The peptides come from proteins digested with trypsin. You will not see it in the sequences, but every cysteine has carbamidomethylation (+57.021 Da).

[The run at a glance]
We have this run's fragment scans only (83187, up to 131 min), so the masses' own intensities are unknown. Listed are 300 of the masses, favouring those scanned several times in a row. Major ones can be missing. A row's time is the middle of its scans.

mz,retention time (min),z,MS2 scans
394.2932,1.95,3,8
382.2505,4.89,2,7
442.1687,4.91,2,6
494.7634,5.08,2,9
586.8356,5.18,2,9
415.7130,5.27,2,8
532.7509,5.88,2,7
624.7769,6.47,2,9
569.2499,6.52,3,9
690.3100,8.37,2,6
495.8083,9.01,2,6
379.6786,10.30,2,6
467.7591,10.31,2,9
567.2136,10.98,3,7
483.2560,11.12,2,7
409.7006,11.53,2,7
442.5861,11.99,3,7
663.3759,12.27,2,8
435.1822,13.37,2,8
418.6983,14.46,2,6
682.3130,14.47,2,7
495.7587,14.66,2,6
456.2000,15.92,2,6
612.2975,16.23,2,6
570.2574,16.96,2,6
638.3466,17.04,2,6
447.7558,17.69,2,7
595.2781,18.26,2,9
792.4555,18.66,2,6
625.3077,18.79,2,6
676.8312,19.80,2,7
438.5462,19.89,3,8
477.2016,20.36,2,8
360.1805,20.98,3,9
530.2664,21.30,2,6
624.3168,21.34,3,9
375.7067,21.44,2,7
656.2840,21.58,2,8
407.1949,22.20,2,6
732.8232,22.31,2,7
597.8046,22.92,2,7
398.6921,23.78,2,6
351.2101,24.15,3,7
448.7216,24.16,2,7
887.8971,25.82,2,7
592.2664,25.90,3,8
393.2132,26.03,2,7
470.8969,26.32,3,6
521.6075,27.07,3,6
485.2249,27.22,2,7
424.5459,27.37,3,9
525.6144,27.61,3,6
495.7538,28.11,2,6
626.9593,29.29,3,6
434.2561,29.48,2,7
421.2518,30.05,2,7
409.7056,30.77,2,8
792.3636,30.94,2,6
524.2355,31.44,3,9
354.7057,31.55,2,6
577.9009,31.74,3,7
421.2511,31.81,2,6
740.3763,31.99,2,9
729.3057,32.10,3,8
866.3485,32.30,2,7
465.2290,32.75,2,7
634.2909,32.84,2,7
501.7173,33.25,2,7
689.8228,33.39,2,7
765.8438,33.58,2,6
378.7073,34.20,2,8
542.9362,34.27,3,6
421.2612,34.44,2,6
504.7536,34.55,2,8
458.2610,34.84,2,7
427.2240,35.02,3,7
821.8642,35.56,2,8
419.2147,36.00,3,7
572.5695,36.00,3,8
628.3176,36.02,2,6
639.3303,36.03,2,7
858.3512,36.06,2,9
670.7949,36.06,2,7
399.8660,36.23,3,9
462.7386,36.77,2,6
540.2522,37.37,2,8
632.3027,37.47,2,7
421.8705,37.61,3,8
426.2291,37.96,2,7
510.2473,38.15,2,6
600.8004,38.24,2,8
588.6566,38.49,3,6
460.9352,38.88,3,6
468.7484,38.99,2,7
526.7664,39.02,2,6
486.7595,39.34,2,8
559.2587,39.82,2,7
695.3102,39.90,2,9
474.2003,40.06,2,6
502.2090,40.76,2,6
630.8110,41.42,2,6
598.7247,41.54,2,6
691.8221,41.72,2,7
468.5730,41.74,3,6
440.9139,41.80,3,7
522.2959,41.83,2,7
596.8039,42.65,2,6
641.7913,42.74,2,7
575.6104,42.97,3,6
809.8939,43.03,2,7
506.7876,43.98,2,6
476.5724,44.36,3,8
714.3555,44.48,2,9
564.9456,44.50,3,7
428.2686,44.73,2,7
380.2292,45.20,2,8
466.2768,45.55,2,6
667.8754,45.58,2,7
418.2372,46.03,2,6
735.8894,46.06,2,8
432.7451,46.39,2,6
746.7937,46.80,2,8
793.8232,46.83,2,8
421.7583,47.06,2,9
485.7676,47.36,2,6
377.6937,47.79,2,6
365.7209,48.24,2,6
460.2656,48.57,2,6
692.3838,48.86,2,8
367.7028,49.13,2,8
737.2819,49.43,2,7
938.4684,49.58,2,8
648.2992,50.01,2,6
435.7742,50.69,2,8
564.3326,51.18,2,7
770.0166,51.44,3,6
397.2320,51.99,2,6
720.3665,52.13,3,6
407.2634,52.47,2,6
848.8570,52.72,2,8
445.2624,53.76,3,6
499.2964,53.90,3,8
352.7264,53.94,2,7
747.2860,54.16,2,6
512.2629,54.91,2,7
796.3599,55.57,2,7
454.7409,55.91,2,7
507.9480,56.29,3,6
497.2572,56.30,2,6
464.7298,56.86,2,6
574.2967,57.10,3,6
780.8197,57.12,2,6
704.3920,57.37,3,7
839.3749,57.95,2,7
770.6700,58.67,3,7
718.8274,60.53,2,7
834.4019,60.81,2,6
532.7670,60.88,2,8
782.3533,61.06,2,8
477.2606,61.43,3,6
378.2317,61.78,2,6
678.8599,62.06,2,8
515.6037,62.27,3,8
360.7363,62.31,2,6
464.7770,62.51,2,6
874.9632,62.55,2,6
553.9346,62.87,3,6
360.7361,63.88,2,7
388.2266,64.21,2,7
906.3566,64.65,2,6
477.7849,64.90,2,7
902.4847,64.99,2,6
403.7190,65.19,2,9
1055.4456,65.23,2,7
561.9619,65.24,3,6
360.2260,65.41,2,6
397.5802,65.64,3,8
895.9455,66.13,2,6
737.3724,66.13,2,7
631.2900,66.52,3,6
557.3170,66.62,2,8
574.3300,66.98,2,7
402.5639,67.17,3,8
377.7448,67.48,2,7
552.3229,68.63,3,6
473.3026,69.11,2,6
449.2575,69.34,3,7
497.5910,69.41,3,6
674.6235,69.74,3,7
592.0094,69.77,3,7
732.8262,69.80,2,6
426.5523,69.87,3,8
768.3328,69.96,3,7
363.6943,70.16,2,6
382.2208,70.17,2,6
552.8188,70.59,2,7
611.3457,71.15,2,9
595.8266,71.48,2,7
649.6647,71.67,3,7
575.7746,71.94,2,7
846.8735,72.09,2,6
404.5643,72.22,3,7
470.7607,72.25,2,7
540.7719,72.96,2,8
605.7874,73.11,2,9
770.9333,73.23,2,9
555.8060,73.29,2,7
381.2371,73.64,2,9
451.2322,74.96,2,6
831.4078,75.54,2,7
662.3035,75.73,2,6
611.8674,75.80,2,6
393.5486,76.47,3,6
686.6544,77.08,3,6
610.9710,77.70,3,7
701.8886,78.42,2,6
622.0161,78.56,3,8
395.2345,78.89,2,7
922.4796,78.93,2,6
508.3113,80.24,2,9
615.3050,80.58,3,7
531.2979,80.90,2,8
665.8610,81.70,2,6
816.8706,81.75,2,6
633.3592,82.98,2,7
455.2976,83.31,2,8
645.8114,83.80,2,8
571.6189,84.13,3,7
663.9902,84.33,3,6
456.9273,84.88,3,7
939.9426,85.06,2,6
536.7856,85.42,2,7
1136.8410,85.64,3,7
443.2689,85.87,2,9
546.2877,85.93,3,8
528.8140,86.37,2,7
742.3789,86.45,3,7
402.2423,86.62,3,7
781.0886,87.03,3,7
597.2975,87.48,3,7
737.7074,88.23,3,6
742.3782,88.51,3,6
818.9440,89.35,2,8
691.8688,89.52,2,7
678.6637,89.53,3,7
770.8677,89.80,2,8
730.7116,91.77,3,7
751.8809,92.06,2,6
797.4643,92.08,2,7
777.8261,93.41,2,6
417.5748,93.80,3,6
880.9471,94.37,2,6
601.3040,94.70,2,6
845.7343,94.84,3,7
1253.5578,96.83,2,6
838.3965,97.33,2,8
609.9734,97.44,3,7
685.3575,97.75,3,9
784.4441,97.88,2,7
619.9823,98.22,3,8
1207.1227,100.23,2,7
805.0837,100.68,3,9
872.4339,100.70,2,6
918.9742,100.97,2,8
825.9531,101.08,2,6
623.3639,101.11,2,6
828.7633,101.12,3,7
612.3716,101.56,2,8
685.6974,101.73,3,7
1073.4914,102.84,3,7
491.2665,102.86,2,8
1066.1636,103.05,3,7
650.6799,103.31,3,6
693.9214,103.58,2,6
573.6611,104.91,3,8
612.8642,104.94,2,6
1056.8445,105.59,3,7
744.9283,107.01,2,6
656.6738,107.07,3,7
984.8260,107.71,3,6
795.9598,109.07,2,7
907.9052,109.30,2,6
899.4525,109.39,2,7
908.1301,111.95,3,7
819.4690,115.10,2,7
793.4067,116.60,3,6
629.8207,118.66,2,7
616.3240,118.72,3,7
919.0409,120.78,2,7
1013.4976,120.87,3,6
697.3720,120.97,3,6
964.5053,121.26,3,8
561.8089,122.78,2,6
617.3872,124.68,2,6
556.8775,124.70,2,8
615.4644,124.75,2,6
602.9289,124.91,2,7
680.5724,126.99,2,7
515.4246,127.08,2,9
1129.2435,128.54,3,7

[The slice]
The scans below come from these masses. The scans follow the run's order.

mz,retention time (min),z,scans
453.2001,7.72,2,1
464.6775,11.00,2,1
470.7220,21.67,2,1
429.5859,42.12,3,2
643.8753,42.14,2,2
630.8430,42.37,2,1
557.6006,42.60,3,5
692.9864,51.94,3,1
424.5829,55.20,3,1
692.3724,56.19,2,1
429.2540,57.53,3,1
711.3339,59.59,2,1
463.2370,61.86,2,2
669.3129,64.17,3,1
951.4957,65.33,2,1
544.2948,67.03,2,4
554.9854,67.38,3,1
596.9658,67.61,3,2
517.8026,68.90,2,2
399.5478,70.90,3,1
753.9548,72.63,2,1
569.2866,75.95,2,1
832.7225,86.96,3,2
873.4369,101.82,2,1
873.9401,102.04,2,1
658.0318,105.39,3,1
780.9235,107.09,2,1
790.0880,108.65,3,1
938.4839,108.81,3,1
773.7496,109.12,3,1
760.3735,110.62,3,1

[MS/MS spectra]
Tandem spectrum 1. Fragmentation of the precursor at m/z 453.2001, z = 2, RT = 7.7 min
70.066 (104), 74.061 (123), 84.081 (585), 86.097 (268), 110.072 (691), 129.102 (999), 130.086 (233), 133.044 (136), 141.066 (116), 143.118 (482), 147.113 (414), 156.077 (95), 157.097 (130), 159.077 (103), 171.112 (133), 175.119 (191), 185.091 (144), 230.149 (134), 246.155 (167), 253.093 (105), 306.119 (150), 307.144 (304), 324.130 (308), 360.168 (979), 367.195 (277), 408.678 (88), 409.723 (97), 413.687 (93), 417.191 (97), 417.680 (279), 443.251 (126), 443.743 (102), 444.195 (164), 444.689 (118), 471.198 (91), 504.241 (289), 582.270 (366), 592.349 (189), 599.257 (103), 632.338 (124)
Annotation: 147.113 is y1, 307.144 is y2, 582.270 is y4, 360.168 is y5++, 417.680 is y6++, 324.130 is b3, 471.198 is b4, 599.257 is b5, 129.102 is y1-H2O, 130.086 is y1-NH3, 417.191 is y3-H2O, 408.678 is y6-H2O++, 306.119 is b3-H2O, 159.077 is a2, 444.195 is p-H2O++, 444.689 is p-NH3++, 253.093 is int. DH, 84.081 is immonium K-NH3, 110.072 is immonium H, 133.044 is immonium C(cam)
Call: ADHFQCK - high, 99%

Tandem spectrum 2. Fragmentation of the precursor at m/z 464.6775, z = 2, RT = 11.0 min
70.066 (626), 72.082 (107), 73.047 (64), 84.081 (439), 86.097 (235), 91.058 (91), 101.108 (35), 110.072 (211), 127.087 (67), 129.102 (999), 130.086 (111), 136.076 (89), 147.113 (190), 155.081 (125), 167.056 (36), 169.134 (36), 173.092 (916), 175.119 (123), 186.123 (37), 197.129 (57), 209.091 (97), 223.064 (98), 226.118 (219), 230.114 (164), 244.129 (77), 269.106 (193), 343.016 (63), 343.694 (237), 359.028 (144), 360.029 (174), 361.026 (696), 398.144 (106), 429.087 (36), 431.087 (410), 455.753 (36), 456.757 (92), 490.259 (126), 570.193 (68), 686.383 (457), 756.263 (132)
Annotation: 173.092 is y2, 230.114 is y3, 269.106 is b2, 398.144 is b3, 570.193 is b5, 756.263 is b7, 155.081 is y2-H2O, 70.066 is immonium P, 110.072 is immonium H
Call: MHEGDEGPG - high, 98%

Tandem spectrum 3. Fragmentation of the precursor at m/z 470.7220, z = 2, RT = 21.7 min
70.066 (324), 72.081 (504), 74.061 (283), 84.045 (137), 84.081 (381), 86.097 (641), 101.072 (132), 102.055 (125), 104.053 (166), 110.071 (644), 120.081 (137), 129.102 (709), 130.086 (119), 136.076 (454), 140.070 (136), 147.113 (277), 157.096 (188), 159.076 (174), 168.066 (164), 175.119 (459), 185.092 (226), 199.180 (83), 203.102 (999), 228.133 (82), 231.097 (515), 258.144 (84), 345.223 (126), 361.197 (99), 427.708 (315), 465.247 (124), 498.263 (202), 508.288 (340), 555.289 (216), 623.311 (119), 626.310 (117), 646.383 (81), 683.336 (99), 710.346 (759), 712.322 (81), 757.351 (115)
Annotation: 175.119 is y1, 345.223 is y3, 508.288 is y4, 623.311 is y5, 710.346 is y6, 231.097 is b2, 74.061 is a1, 203.102 is a2, 72.081 is immonium V, 84.045 is immonium E-H2O, 102.055 is immonium E, 136.076 is immonium Y
Call: TESDYAVR - high, 99%

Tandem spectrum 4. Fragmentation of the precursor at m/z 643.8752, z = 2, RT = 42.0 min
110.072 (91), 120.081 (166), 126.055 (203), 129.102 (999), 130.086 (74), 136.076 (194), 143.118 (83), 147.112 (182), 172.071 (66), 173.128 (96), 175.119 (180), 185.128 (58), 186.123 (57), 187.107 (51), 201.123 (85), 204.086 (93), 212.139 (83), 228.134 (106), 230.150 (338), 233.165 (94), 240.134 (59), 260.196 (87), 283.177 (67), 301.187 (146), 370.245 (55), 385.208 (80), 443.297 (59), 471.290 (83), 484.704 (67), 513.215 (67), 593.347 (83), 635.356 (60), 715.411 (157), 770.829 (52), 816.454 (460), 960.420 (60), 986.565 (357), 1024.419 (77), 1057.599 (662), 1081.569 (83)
Annotation: 175.119 is y1, 715.411 is y7, 816.454 is y8, 986.565 is y10, 1057.599 is y11, 593.347 is y12++, 230.150 is b2, 301.187 is b3, 471.290 is b5, 212.139 is b2-H2O, 283.177 is b3-H2O, 443.297 is a5, 635.356 is p-NH3++, 185.128 is int. IA, 370.245 is int. KAGI, 385.208 is int. EIAA
Call: TKAGITGVEIAAR - high, 99%

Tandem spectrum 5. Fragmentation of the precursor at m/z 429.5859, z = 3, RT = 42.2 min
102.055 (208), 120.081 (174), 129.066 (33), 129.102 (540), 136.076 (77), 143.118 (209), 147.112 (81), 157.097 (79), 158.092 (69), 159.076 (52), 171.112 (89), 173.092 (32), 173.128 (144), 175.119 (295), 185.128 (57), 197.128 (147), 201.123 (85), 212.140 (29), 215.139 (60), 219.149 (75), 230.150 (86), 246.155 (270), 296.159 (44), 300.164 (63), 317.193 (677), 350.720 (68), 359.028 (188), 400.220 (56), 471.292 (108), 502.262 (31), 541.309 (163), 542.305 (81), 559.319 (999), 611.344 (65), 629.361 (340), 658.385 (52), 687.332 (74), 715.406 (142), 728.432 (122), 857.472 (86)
The same neutral mass as scan 4, at another charge and at about the same time. The peaks in common include scan 4's b2, b5, y1 and y7.
Annotation: 175.119 is y1, 246.155 is y2, 317.193 is y3, 559.319 is y5, 658.385 is y6, 715.406 is y7, 230.150 is b2, 471.292 is b5, 629.361 is b7, 728.432 is b8, 857.472 is b9, 158.092 is y1-NH3, 300.164 is y3-NH3, 541.309 is y5-H2O, 400.220 is y8-NH3++, 212.140 is b2-H2O, 611.344 is b7-H2O, 129.066 is int. AG, 129.102 is int. GV-CO, 143.118 is int. GI-CO, 157.097 is int. GV, 159.076 is int. TG, 171.112 is int. GI, 185.128 is int. IA, 197.128 is int. IT-H2O, 215.139 is int. IT, 102.055 is immonium E
Call: TKAGITGVEIAAR - high, 98%

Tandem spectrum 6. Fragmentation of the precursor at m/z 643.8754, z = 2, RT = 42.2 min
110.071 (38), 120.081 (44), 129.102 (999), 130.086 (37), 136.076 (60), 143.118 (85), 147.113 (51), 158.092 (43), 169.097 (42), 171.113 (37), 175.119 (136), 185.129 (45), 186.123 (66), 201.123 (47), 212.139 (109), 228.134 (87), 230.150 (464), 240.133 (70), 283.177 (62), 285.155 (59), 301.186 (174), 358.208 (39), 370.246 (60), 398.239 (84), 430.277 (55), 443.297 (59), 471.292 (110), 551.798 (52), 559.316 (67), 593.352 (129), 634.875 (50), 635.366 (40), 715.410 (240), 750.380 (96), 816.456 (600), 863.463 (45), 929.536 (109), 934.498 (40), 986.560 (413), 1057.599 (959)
Same neutral mass as scan 5, in a different charge state and at about the same time. The peaks in common include scan 5's b2, b5, y1, y5 and y7.
Annotation: 175.119 is y1, 430.277 is y4, 559.316 is y5, 715.410 is y7, 816.456 is y8, 929.536 is y9, 986.560 is y10, 1057.599 is y11, 593.352 is y12++, 230.150 is b2, 301.186 is b3, 358.208 is b4, 471.292 is b5, 158.092 is y1-NH3, 212.139 is b2-H2O, 283.177 is b3-H2O, 443.297 is a5, 634.875 is p-H2O++, 635.366 is p-NH3++, 143.118 is int. GI-CO, 171.113 is int. GI, 185.129 is int. IA, 370.246 is int. KAGI
Call: TKAGITGVEIAAR - high, 99%

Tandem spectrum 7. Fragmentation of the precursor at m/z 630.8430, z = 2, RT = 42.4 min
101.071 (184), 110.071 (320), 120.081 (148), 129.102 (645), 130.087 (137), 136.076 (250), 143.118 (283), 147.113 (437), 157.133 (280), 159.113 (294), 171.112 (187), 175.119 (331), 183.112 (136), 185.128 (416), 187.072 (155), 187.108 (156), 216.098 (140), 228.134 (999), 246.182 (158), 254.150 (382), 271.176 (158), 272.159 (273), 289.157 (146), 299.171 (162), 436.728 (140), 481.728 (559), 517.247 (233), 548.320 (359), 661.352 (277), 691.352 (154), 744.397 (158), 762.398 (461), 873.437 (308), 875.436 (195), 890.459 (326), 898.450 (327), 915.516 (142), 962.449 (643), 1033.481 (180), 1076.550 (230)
Annotation: 147.113 is y1, 661.352 is y7, 762.398 is y8, 890.459 is y9, 1076.550 is y11, 185.128 is b2, 272.159 is b3, 129.102 is y1-H2O, 130.087 is y1-NH3, 271.176 is y3-H2O, 744.397 is y8-H2O, 873.437 is y9-NH3, 436.728 is y9-H2O++, 254.150 is b3-H2O, 157.133 is a2, 101.071 is immonium Q
Call: LASVQTGDSLAAK - high, 99%
Another precursor seems to contribute: AGVAPEM[+15.9949]VDEVK/2 at m/z 630.81, with 228.134 is b3, 246.182 is y2, 299.171 is b4, 962.449 is y8, 1033.481 is y9

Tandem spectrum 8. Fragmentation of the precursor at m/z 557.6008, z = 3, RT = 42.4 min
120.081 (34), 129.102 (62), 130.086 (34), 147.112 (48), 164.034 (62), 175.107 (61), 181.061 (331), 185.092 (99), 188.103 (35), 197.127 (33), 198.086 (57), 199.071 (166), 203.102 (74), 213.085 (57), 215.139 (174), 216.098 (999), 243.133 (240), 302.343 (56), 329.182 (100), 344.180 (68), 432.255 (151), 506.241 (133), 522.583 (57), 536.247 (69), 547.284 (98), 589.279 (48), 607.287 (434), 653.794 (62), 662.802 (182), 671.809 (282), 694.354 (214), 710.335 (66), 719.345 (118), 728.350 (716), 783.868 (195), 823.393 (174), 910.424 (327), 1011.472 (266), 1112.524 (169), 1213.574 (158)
Annotation: 147.112 is y1, 432.255 is y3, 547.284 is y4, 694.354 is y5, 823.393 is y6, 910.424 is y7, 1011.472 is y8, 506.241 is y8++, 1112.524 is y9, 1213.574 is y10, 607.287 is y10++, 671.809 is y11++, 728.350 is y12++, 216.098 is b2, 329.182 is b3, 129.102 is y1-H2O, 130.086 is y1-NH3, 662.802 is y11-H2O++, 719.345 is y12-H2O++, 783.868 is y13-NH3++, 198.086 is b2-H2O, 199.071 is b2-NH3, 188.103 is a2, 175.107 is int. TT-CO, 185.092 is int. TT-H2O, 203.102 is int. TT, 215.139 is int. LE-CO, 243.133 is int. LE, 344.180 is int. LET, 120.081 is immonium F
Call: SQLETTTSEFDREK - high, 99%

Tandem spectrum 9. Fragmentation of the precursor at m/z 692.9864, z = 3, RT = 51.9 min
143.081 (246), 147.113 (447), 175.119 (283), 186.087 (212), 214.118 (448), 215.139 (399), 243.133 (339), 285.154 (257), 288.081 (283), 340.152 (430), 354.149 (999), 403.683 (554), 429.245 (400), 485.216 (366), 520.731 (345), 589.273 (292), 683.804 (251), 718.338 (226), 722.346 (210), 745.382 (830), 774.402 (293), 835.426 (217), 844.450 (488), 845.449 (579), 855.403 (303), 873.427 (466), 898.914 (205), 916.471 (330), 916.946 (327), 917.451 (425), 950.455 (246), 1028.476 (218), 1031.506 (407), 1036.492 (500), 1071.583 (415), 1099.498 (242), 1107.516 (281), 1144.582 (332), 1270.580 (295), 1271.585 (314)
Annotation: 147.113 is y1, 429.245 is y4, 589.273 is y5, 873.427 is y8, 1036.492 is y9, 1107.516 is y10, 1270.580 is y11, 354.149 is b6++, 403.683 is b7++, 485.216 is b8++, 520.731 is b9++, 285.154 is int. GVQ, 1271.585 is y11 isotope
Call: HDVMSHVYAYGVQCPNAK isolated at M+1 - fairly high, 90%

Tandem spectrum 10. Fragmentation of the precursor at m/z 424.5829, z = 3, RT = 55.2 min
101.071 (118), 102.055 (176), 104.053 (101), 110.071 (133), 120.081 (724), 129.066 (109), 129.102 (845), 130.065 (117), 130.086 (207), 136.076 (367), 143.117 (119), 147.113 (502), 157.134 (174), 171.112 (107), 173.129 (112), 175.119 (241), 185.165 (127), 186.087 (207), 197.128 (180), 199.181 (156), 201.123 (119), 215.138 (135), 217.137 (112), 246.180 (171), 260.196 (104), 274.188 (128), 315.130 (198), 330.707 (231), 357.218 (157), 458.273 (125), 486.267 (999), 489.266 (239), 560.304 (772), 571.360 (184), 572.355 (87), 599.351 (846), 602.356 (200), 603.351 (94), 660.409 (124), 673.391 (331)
Annotation: 147.113 is y1, 246.180 is y2, 560.304 is y5, 673.391 is y6, 486.267 is b4, 599.351 is b5, 129.102 is y1-H2O, 130.086 is y1-NH3, 458.273 is a4, 571.360 is a5, 315.130 is int. GQE, 101.071 is immonium Q, 102.055 is immonium E
Call: RLSELLGQEVK - high, 99%

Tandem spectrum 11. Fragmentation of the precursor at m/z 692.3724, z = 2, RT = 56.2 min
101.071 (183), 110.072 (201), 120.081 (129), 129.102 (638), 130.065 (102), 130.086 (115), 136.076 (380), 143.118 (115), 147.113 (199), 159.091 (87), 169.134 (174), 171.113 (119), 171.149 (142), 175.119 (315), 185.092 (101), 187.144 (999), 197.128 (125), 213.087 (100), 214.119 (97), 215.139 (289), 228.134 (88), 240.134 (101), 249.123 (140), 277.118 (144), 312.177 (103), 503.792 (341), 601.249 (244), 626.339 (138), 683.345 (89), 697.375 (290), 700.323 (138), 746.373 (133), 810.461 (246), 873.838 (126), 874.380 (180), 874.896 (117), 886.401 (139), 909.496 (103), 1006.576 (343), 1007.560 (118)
Annotation: 175.119 is y1, 626.339 is y5, 697.375 is y6, 810.461 is y7, 1006.576 is y9, 503.792 is y9++, 277.118 is b2, 249.123 is a2, 110.072 is immonium H, 120.081 is immonium F
Call: EFTPVIASHNLR - high, 99%

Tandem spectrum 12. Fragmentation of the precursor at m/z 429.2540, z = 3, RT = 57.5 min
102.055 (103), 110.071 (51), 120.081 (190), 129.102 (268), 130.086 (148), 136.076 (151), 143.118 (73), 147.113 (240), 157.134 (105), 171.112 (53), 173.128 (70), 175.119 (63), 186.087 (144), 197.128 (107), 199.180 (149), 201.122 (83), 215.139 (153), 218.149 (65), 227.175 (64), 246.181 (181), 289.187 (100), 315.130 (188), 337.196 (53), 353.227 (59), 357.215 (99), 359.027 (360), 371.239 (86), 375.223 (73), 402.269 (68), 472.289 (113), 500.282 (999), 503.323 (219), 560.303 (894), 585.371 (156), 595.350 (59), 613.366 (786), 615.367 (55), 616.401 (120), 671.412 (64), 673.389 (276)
Annotation: 147.113 is y1, 246.181 is y2, 375.223 is y3, 560.303 is y5, 673.389 is y6, 337.196 is y6++, 371.239 is b3, 500.282 is b4, 613.366 is b5, 129.102 is y1-H2O, 130.086 is y1-NH3, 357.215 is y3-H2O, 353.227 is b3-H2O, 595.350 is b5-H2O, 472.289 is a4, 585.371 is a5, 143.118 is int. LG-CO, 171.112 is int. LG, 186.087 is int. GQ, 197.128 is int. LT-H2O, 199.180 is int. LL-CO, 215.139 is int. LT, 227.175 is int. LL, 315.130 is int. GQE, 102.055 is immonium E
Call: RLTELLGQEVK - fairly high, 85%

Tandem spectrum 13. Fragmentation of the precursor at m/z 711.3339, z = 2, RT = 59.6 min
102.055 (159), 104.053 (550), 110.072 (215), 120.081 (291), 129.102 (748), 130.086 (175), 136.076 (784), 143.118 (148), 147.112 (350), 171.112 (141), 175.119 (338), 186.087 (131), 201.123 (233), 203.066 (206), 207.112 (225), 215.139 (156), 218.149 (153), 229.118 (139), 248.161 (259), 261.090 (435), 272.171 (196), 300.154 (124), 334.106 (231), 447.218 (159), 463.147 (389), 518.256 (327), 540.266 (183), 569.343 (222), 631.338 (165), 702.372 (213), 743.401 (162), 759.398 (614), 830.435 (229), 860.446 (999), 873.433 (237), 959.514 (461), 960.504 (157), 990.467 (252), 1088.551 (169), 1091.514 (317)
Annotation: 147.112 is y1, 218.149 is y2, 447.218 is y4, 518.256 is y5, 631.338 is y6, 702.372 is y7, 759.398 is y8, 860.446 is y9, 959.514 is y10, 1088.551 is y11, 203.066 is b2, 334.106 is b3, 463.147 is b4, 129.102 is y1-H2O, 130.086 is y1-NH3, 201.123 is y2-NH3, 186.087 is int. AN, 229.118 is int. EV, 261.090 is int. ME, 102.055 is immonium E, 104.053 is immonium M
Call: SDMEVTGALANDAK - high, 99%

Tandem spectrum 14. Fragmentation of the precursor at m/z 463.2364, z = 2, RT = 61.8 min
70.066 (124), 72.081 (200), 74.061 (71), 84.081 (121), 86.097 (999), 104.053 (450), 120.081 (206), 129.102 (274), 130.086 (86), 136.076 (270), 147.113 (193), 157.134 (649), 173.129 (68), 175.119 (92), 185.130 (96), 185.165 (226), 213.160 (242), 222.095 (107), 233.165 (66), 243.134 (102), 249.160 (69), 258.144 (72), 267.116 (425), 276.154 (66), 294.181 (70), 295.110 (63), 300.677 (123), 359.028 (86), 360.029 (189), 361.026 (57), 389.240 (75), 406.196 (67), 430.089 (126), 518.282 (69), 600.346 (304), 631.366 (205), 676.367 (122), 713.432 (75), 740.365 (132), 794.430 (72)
Annotation: 147.113 is y1, 276.154 is y2, 389.240 is y3, 518.282 is y4, 631.366 is y5, 794.430 is y6, 295.110 is b2, 129.102 is y1-H2O, 130.086 is y1-NH3, 258.144 is y2-H2O, 267.116 is a2, 243.134 is int. LE, 406.196 is int. YLE, 84.081 is immonium K-NH3, 86.097 is immonium L/I, 104.053 is immonium M, 136.076 is immonium Y
Call: MYLEIEK - fairly high, 90%

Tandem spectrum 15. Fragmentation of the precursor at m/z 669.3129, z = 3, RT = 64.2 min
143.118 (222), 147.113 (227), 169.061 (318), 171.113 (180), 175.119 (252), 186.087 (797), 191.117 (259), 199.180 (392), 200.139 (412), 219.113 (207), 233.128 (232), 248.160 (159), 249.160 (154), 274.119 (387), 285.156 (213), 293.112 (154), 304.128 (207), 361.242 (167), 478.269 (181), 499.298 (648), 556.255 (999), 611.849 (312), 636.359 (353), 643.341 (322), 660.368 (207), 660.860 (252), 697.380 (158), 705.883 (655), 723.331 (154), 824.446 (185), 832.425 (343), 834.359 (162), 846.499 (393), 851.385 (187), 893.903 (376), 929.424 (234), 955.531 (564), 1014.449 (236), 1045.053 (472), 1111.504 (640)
Annotation: 175.119 is y1, 893.903 is y15++, 929.424 is y16++, 219.113 is b2, 191.117 is a2
Call: FATDIDRAHEIMDEEGR isolated at M+1 - very low, 35%

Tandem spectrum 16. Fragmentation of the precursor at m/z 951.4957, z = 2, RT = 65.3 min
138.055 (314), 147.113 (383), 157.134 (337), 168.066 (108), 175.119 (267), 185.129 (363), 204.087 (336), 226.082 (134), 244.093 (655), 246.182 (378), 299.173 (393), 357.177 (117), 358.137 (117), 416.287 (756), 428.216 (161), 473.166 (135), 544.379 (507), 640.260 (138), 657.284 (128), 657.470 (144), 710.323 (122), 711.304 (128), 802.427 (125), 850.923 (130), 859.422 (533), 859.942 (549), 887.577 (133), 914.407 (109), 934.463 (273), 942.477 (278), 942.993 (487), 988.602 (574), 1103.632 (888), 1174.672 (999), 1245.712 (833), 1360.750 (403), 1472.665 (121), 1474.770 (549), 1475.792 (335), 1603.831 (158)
Annotation: 147.113 is y1, 246.182 is y2, 416.287 is y4, 544.379 is y5, 657.470 is y6, 988.602 is y9, 1103.632 is y10, 1174.672 is y11, 1245.712 is y12, 1360.750 is y13, 1474.770 is y14, 1603.831 is y15, 802.427 is y15++, 859.422 is y16++, 185.129 is b2, 299.173 is b3, 428.216 is b4, 657.284 is b6, 850.923 is y16-NH3++, 640.260 is b6-NH3, 710.323 is b7-H2O, 711.304 is b7-NH3, 157.134 is a2, 942.477 is p-H2O++, 942.993 is p-NH3++, 226.082 is int. NE-H2O, 244.093 is int. NE, 357.177 is int. LNE, 358.137 is int. NEN, 473.166 is int. NEND
Call: ALNENDAADTTEIKGLVK - high, 99%

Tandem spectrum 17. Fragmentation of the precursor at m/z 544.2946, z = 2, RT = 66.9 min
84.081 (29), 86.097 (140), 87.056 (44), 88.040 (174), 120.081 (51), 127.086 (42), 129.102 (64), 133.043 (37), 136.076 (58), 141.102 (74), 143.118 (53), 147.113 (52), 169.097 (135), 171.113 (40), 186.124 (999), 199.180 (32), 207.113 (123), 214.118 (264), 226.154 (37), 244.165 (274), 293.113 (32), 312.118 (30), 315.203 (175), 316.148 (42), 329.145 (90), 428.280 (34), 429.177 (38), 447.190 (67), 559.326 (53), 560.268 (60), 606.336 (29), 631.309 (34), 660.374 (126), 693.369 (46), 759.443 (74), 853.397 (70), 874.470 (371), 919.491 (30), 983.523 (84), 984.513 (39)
Annotation: 147.113 is y1, 244.165 is y2, 315.203 is y3, 559.326 is y5, 660.374 is y6, 759.443 is y7, 874.470 is y8, 214.118 is b2, 329.145 is b3, 129.102 is y1-H2O, 226.154 is y2-H2O, 312.118 is b3-NH3, 87.056 is a1, 186.124 is a2, 141.102 is int. AP-CO, 169.097 is int. AP, 316.148 is int. DVT, 447.190 is int. DVTM, 84.081 is immonium K-NH3, 86.097 is immonium L/I, 88.040 is immonium D
Call: NVDVTMIAPK - high, 99%

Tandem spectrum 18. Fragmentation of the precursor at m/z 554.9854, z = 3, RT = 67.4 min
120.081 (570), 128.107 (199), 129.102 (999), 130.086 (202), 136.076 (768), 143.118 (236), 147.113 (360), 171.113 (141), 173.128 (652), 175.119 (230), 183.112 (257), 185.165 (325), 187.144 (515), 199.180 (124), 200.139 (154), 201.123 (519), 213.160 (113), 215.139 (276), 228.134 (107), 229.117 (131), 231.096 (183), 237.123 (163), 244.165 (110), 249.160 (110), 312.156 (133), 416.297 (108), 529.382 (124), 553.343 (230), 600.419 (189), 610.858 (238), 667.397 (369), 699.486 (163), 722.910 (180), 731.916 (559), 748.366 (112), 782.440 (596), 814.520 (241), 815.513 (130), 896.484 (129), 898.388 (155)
Annotation: 147.113 is y1, 416.297 is y3, 529.382 is y4, 600.419 is y5, 699.486 is y6, 814.520 is y7, 553.343 is y9++, 610.858 is y10++, 667.397 is y11++, 731.916 is y12++, 782.440 is y13++, 201.123 is b2, 129.102 is y1-H2O, 130.086 is y1-NH3, 200.139 is y3-NH3++, 722.910 is y12-H2O++, 183.112 is b2-H2O, 312.156 is b3-H2O, 173.128 is a2, 143.118 is int. VA-CO, 171.113 is int. VA, 229.117 is int. ID, 231.096 is int. TE, 136.076 is immonium Y
Call: VTEIDYKDVALLRK - high, 99%

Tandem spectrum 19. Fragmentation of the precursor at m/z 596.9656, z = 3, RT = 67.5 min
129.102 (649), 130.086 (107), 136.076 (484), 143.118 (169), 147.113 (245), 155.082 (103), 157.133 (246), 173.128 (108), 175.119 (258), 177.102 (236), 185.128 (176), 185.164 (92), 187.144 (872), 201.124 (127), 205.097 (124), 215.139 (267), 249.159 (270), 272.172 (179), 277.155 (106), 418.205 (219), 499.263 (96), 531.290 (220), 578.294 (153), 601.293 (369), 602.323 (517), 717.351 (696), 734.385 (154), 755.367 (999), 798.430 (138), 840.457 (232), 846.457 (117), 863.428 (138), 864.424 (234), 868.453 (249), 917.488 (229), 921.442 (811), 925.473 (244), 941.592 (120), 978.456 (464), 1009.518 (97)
Annotation: 175.119 is y1, 418.205 is y3, 531.290 is y4, 602.323 is y5, 717.351 is y6, 864.424 is y7, 921.442 is y8, 601.293 is b5, 755.367 is b7, 868.453 is b8, 925.473 is b9, 840.457 is a8, 155.082 is int. PG, 157.133 is int. AL-CO, 177.102 is int. GF-CO, 185.128 is int. AL, 205.097 is int. GF
Call: VRESEPGIGFDALNER - high, 99%

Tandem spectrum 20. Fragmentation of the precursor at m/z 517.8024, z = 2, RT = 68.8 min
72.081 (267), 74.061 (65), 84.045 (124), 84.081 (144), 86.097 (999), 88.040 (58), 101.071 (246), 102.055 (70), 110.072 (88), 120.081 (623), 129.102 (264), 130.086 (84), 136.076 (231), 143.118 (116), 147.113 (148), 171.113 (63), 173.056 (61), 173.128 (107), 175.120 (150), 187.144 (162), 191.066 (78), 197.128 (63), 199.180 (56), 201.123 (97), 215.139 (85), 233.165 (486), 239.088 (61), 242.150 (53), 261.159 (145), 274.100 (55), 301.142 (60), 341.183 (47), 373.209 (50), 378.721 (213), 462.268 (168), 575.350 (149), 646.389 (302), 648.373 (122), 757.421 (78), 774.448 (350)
Annotation: 175.120 is y1, 462.268 is y4, 575.350 is y5, 646.389 is y6, 774.448 is y7, 261.159 is b2, 757.421 is y7-NH3, 378.721 is y7-H2O++, 233.165 is a2, 173.128 is int. LS-CO, 201.123 is int. LS, 242.150 is int. LQ, 373.209 is int. ALST, 72.081 is immonium V, 74.061 is immonium T, 84.045 is immonium Q-NH3, 86.097 is immonium L/I, 101.071 is immonium Q, 120.081 is immonium F
Call: FLQALSTVR - high, 99%

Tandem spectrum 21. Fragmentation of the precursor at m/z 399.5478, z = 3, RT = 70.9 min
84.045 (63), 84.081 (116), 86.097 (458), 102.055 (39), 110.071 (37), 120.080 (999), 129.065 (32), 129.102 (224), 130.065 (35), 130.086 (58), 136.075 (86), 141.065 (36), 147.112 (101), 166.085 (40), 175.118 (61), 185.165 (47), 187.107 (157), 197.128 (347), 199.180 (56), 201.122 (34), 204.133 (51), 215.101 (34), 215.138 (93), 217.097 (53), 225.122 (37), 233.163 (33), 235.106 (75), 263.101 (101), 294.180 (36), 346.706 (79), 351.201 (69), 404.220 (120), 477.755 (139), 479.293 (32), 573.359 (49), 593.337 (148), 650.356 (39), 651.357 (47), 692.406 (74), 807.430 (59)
Annotation: 147.112 is y1, 204.133 is y2, 351.201 is y3, 479.293 is y4, 593.337 is y5, 692.406 is y6, 346.706 is y6++, 807.430 is y7, 404.220 is y7++, 477.755 is y8++, 129.102 is y1-H2O, 130.086 is y1-NH3, 187.107 is y2-NH3, 225.122 is b2-H2O, 102.055 is a1, 215.138 is a2, 215.101 is int. DV, 235.106 is int. FD-CO, 263.101 is int. FD, 84.045 is immonium E-H2O, 84.081 is immonium K-NH3, 86.097 is immonium L/I, 120.080 is immonium F
Call: ELFDVNKFGK - high, 99%

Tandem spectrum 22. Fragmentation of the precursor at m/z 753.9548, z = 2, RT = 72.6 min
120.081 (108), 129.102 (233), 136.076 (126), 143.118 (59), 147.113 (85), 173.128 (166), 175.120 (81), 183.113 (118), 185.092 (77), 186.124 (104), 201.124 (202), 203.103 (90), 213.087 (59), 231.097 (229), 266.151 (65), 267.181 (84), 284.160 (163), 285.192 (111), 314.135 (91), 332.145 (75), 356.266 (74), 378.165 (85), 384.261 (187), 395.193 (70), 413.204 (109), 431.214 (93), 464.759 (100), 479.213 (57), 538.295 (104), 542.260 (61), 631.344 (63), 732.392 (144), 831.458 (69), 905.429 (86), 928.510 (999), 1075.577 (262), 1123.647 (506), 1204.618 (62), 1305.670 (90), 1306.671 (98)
Annotation: 175.120 is y1, 1123.647 is y11, 186.124 is b2, 285.192 is b3, 384.261 is b4, 267.181 is b3-H2O, 356.266 is a4
Call: GKVVPELSLAPVAAR - fairly high, 90%

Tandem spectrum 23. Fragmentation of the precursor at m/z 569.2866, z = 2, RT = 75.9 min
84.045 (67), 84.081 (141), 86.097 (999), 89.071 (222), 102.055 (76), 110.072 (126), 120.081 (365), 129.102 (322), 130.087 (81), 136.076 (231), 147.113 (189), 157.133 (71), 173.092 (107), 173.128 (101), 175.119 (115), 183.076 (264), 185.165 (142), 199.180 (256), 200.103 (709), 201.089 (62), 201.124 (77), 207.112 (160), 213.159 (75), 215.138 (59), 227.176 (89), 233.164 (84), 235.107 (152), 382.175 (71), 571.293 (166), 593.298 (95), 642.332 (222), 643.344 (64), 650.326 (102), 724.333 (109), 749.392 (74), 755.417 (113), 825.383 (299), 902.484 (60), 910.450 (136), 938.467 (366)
Annotation: 147.113 is y1, 593.298 is y5, 724.333 is y6, 825.383 is y7, 938.467 is y8, 200.103 is b2, 129.102 is y1-H2O, 130.087 is y1-NH3, 183.076 is b2-NH3, 215.138 is int. IT, 84.045 is immonium Q-NH3, 84.081 is immonium K-NH3, 86.097 is immonium L/I
Call: AQITMSDMLK - high, 99%

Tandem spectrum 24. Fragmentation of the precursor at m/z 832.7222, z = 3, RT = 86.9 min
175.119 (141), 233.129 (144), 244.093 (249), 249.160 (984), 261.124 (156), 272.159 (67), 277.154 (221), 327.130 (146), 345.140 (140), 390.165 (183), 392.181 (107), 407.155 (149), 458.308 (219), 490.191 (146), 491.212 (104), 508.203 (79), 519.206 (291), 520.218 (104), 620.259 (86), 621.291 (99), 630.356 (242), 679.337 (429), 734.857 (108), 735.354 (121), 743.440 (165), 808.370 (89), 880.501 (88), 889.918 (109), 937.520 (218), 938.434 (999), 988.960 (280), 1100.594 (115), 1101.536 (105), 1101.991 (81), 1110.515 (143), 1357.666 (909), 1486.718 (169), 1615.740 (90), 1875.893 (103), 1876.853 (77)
Annotation: 175.119 is y1, 458.308 is y4, 630.356 is y6, 743.440 is y7, 880.501 is y8, 937.520 is y9, 1100.594 is y10, 1357.666 is y12, 679.337 is y12++, 1486.718 is y13, 1615.740 is y14, 808.370 is y14++, 889.918 is y15++, 938.434 is y16++, 988.960 is y17++, 1110.515 is y20++, 277.154 is b2, 392.181 is b3, 621.291 is b6, 734.857 is y13-H2O++, 735.354 is y13-NH3++, 1101.991 is y20-NH3++, 249.160 is a2, 233.129 is int. PY-CO, 244.093 is int. DGA, 261.124 is int. PY, 345.140 is int. DGAT, 390.165 is int. PYE, 491.212 is int. TPYE, 519.206 is int. PYEE
Call: YIDGATPYEEPCYGHLGDAVIR - high, 99%

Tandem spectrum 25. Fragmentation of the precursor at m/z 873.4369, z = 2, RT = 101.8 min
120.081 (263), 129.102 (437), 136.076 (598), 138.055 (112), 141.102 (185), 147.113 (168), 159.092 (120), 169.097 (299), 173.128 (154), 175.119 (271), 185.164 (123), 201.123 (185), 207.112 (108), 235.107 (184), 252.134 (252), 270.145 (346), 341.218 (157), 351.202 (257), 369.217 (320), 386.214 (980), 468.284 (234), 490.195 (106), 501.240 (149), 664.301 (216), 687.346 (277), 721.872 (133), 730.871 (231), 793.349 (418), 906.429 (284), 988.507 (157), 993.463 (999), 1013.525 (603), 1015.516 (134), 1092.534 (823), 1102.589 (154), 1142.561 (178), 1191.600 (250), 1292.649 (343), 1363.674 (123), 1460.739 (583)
Annotation: 175.119 is y1, 386.214 is y3, 501.240 is y4, 664.301 is y5, 793.349 is y6, 906.429 is y7, 993.463 is y8, 1092.534 is y9, 1191.600 is y10, 1292.649 is y11, 1363.674 is y12, 1460.739 is y13, 730.871 is y13++, 721.872 is y13-H2O++, 141.102 is int. PA-CO, 169.097 is int. PA, 173.128 is int. TV-CO, 201.123 is int. TV, 252.134 is int. PAT-H2O, 270.145 is int. PAT, 468.284 is int. PATVV, 490.195 is int. YDPN, 136.076 is immonium Y
Call: DGIPATVVSIEYDPNR - high, 99%

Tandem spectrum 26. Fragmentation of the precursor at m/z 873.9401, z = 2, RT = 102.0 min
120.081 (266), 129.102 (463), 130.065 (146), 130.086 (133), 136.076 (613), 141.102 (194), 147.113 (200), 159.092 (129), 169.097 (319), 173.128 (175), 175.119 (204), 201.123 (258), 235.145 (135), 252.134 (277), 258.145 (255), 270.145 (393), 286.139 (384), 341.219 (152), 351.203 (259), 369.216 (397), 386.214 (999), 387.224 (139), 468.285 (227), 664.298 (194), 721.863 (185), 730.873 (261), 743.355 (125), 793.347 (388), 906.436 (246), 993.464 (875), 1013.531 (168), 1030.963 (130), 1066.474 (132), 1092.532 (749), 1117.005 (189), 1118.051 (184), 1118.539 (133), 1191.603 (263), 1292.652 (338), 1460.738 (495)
Annotation: 175.119 is y1, 386.214 is y3, 793.347 is y6, 906.436 is y7, 993.464 is y8, 1092.532 is y9, 1191.603 is y10, 1292.652 is y11, 1460.738 is y13, 730.873 is y13++, 286.139 is b3, 721.863 is y13-H2O++, 258.145 is a3, 141.102 is int. PA-CO, 169.097 is int. PA, 173.128 is int. TV-CO, 201.123 is int. TV, 252.134 is int. PAT-H2O, 270.145 is int. PAT, 369.216 is int. PATV, 387.224 is int. TVVS, 468.285 is int. PATVV, 136.076 is immonium Y
Call: DGIPATVVSIEYDPNR isolated at M+1 - high, 99%

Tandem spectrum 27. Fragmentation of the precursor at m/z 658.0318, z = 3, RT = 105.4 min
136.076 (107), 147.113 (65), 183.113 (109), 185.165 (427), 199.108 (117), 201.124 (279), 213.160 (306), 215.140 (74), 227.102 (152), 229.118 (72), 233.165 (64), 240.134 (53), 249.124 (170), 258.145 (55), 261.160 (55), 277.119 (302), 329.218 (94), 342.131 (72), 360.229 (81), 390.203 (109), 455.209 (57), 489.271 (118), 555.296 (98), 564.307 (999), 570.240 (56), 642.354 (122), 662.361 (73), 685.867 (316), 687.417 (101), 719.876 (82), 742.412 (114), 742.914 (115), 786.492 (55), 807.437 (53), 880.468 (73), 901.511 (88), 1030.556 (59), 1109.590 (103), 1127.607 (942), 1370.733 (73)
Annotation: 687.417 is y6, 786.492 is y7, 901.511 is y8, 1030.556 is y9, 1127.607 is y10, 564.307 is y10++, 642.354 is y12++, 1370.733 is y13, 685.867 is y13++, 742.412 is y14++, 880.468 is y16++, 213.160 is b2, 360.229 is b3, 489.271 is b4, 742.914 is b14++, 807.437 is b15++, 1109.590 is y10-H2O, 555.296 is y10-H2O++, 185.165 is a2, 183.113 is int. IS-H2O, 199.108 is int. PE-CO, 201.124 is int. IS, 227.102 is int. PE, 233.165 is int. LF-CO, 240.134 is int. KE-H2O, 249.124 is int. FE-CO, 258.145 is int. KE, 261.160 is int. LF, 277.119 is int. FE, 342.131 is int. PED, 390.203 is int. LFE
Call: VLFEISGVPEDVAKEALR - high, 99%

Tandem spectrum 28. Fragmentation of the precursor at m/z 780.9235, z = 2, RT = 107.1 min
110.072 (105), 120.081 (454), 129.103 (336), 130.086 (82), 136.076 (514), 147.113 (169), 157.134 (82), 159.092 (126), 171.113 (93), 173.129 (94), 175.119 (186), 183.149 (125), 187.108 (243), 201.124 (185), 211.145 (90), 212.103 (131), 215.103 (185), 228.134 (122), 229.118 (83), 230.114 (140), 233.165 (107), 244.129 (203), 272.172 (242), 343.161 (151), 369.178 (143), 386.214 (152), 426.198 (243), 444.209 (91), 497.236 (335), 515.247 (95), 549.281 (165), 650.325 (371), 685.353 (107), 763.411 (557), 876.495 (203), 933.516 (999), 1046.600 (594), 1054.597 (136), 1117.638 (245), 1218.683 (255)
Annotation: 175.119 is y1, 272.172 is y2, 386.214 is y3, 549.281 is y4, 650.325 is y5, 763.411 is y6, 876.495 is y7, 933.516 is y8, 1046.600 is y9, 1117.638 is y10, 1218.683 is y11, 215.103 is b2, 343.161 is b3, 444.209 is b4, 515.247 is b5, 685.353 is b7, 426.198 is b4-H2O, 497.236 is b5-H2O, 187.108 is a2, 171.113 is int. LG, 212.103 is int. NP, 228.134 is int. VQ, 230.114 is int. QT, 136.076 is immonium Y
Call: DVQTALGILTYNPR - high, 99%

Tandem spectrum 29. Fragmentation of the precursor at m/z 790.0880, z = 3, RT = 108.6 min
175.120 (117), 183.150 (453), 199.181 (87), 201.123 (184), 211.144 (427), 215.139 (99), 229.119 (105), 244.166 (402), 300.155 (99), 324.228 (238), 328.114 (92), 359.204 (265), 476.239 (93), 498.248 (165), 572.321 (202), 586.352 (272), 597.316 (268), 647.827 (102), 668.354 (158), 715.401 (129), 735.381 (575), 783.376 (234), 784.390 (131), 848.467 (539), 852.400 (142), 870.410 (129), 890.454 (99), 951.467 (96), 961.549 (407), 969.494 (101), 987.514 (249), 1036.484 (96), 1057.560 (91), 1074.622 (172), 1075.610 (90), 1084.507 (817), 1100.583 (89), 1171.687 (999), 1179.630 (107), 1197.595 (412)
Annotation: 244.166 is y2, 586.352 is y6, 715.401 is y7, 987.514 is y10, 1100.583 is y11, 211.144 is b2, 969.494 is y10-H2O, 183.150 is a2, 300.155 is int. ELG, 328.114 is int. PDD
Call: LPDDVVEKLEELGSQESAALPK isolated at M+1 - fairly high, 90%

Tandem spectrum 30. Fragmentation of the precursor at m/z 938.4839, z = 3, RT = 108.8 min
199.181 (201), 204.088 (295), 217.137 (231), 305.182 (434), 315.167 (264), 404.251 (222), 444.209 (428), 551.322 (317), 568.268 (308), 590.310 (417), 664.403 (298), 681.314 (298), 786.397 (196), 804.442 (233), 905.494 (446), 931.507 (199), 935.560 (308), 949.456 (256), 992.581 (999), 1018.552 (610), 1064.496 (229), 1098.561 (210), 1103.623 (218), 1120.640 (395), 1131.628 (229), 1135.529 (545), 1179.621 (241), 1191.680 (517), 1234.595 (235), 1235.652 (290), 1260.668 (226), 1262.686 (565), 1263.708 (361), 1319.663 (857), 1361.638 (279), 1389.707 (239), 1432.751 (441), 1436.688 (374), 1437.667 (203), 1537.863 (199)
Annotation: 305.182 is y3, 404.251 is y4, 551.322 is y5, 664.403 is y6, 935.560 is y9, 992.581 is y10, 1120.640 is y11, 1191.680 is y12, 786.397 is b8, 949.456 is b9, 1064.496 is b10, 1135.529 is b11, 568.268 is b11++, 1234.595 is b12, 1103.623 is y11-NH3
Call: SVGKVDEAYDAVSDIAAQGGTILFVGTK isolated at M+2 - high, 99%

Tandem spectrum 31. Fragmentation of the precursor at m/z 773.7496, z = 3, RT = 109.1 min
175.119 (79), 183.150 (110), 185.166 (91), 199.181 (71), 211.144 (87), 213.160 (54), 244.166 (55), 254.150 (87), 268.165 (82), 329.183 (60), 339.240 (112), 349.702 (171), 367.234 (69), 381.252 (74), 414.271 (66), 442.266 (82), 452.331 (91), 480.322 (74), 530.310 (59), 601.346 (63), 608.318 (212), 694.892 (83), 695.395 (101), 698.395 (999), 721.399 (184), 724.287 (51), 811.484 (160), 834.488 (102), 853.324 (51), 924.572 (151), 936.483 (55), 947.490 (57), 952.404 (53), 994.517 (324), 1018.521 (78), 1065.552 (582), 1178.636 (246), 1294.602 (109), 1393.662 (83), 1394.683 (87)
Annotation: 175.119 is y1, 530.310 is y4, 601.346 is y5, 698.395 is y6, 349.702 is y6++, 811.484 is y7, 924.572 is y8, 329.183 is b4, 442.266 is b5, 936.483 is b9, 1294.602 is b12, 1393.662 is b13, 254.150 is b3-H2O, 244.166 is a3, 414.271 is a5, 183.150 is int. LP-CO, 185.166 is int. VI-CO, 211.144 is int. LP, 213.160 is int. VI, 268.165 is int. GLP, 381.252 is int. IGLP
Call: TGIGLPAYYNDEVIIPALQNR isolated at M+2 - high, 99%

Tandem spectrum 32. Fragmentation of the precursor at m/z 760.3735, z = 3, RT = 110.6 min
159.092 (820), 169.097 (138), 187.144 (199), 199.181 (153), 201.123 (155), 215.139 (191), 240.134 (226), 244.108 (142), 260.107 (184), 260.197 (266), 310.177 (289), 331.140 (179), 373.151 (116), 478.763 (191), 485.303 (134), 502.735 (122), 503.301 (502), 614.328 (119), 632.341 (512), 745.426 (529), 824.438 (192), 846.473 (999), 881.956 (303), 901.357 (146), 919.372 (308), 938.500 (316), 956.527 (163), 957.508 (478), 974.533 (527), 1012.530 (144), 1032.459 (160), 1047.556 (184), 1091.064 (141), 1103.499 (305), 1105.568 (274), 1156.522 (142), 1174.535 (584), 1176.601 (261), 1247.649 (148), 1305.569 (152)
Annotation: 260.197 is y2, 503.301 is y4, 632.341 is y5, 745.426 is y6, 846.473 is y7, 974.533 is y8, 1105.568 is y9, 1176.601 is y10, 1247.649 is y11, 331.140 is b3, 919.372 is b8, 1032.459 is b9, 1103.499 is b10, 1174.535 is b11, 1305.569 is b12, 614.328 is y5-H2O, 956.527 is y8-H2O, 957.508 is y8-NH3, 478.763 is y8-H2O++, 901.357 is b8-H2O, 1156.522 is b11-H2O, 187.144 is int. TI-CO, 215.139 is int. TI, 244.108 is int. GW, 260.107 is int. MQ, 373.151 is int. EGW, 159.092 is immonium W
Call: SGWDDEKTIAAMQTLEGWIK - high, 99%

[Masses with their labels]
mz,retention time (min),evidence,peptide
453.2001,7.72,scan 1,ADHFQCK
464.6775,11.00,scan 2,MHEGDEGPG
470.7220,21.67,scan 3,TESDYAVR
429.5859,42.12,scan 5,TKAGITGVEIAAR
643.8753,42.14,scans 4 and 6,TKAGITGVEIAAR
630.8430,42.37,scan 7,LASVQTGDSLAAK
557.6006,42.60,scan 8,SQLETTTSEFDREK
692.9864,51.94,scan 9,HDVMSHVYAYGVQCPNAK isolated at M+1
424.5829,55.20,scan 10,RLSELLGQEVK
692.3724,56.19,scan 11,EFTPVIASHNLR
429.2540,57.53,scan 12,RLTELLGQEVK
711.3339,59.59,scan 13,SDMEVTGALANDAK
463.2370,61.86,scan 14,MYLEIEK
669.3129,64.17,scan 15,FATDIDRAHEIMDEEGR isolated at M+1 (only a guess)
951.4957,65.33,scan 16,ALNENDAADTTEIKGLVK
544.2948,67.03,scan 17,NVDVTMIAPK
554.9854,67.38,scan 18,VTEIDYKDVALLRK
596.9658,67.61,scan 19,VRESEPGIGFDALNER
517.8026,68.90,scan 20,FLQALSTVR
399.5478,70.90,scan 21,ELFDVNKFGK
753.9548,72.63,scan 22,GKVVPELSLAPVAAR
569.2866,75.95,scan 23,AQITMSDMLK
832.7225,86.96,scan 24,YIDGATPYEEPCYGHLGDAVIR
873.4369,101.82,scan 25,DGIPATVVSIEYDPNR
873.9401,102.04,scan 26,DGIPATVVSIEYDPNR isolated at M+1
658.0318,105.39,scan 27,VLFEISGVPEDVAKEALR
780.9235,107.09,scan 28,DVQTALGILTYNPR
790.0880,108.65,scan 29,LPDDVVEKLEELGSQESAALPK isolated at M+1
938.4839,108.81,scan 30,SVGKVDEAYDAVSDIAAQGGTILFVGTK isolated at M+2
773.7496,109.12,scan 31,TGIGLPAYYNDEVIIPALQNR isolated at M+2
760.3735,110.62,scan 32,SGWDDEKTIAAMQTLEGWIK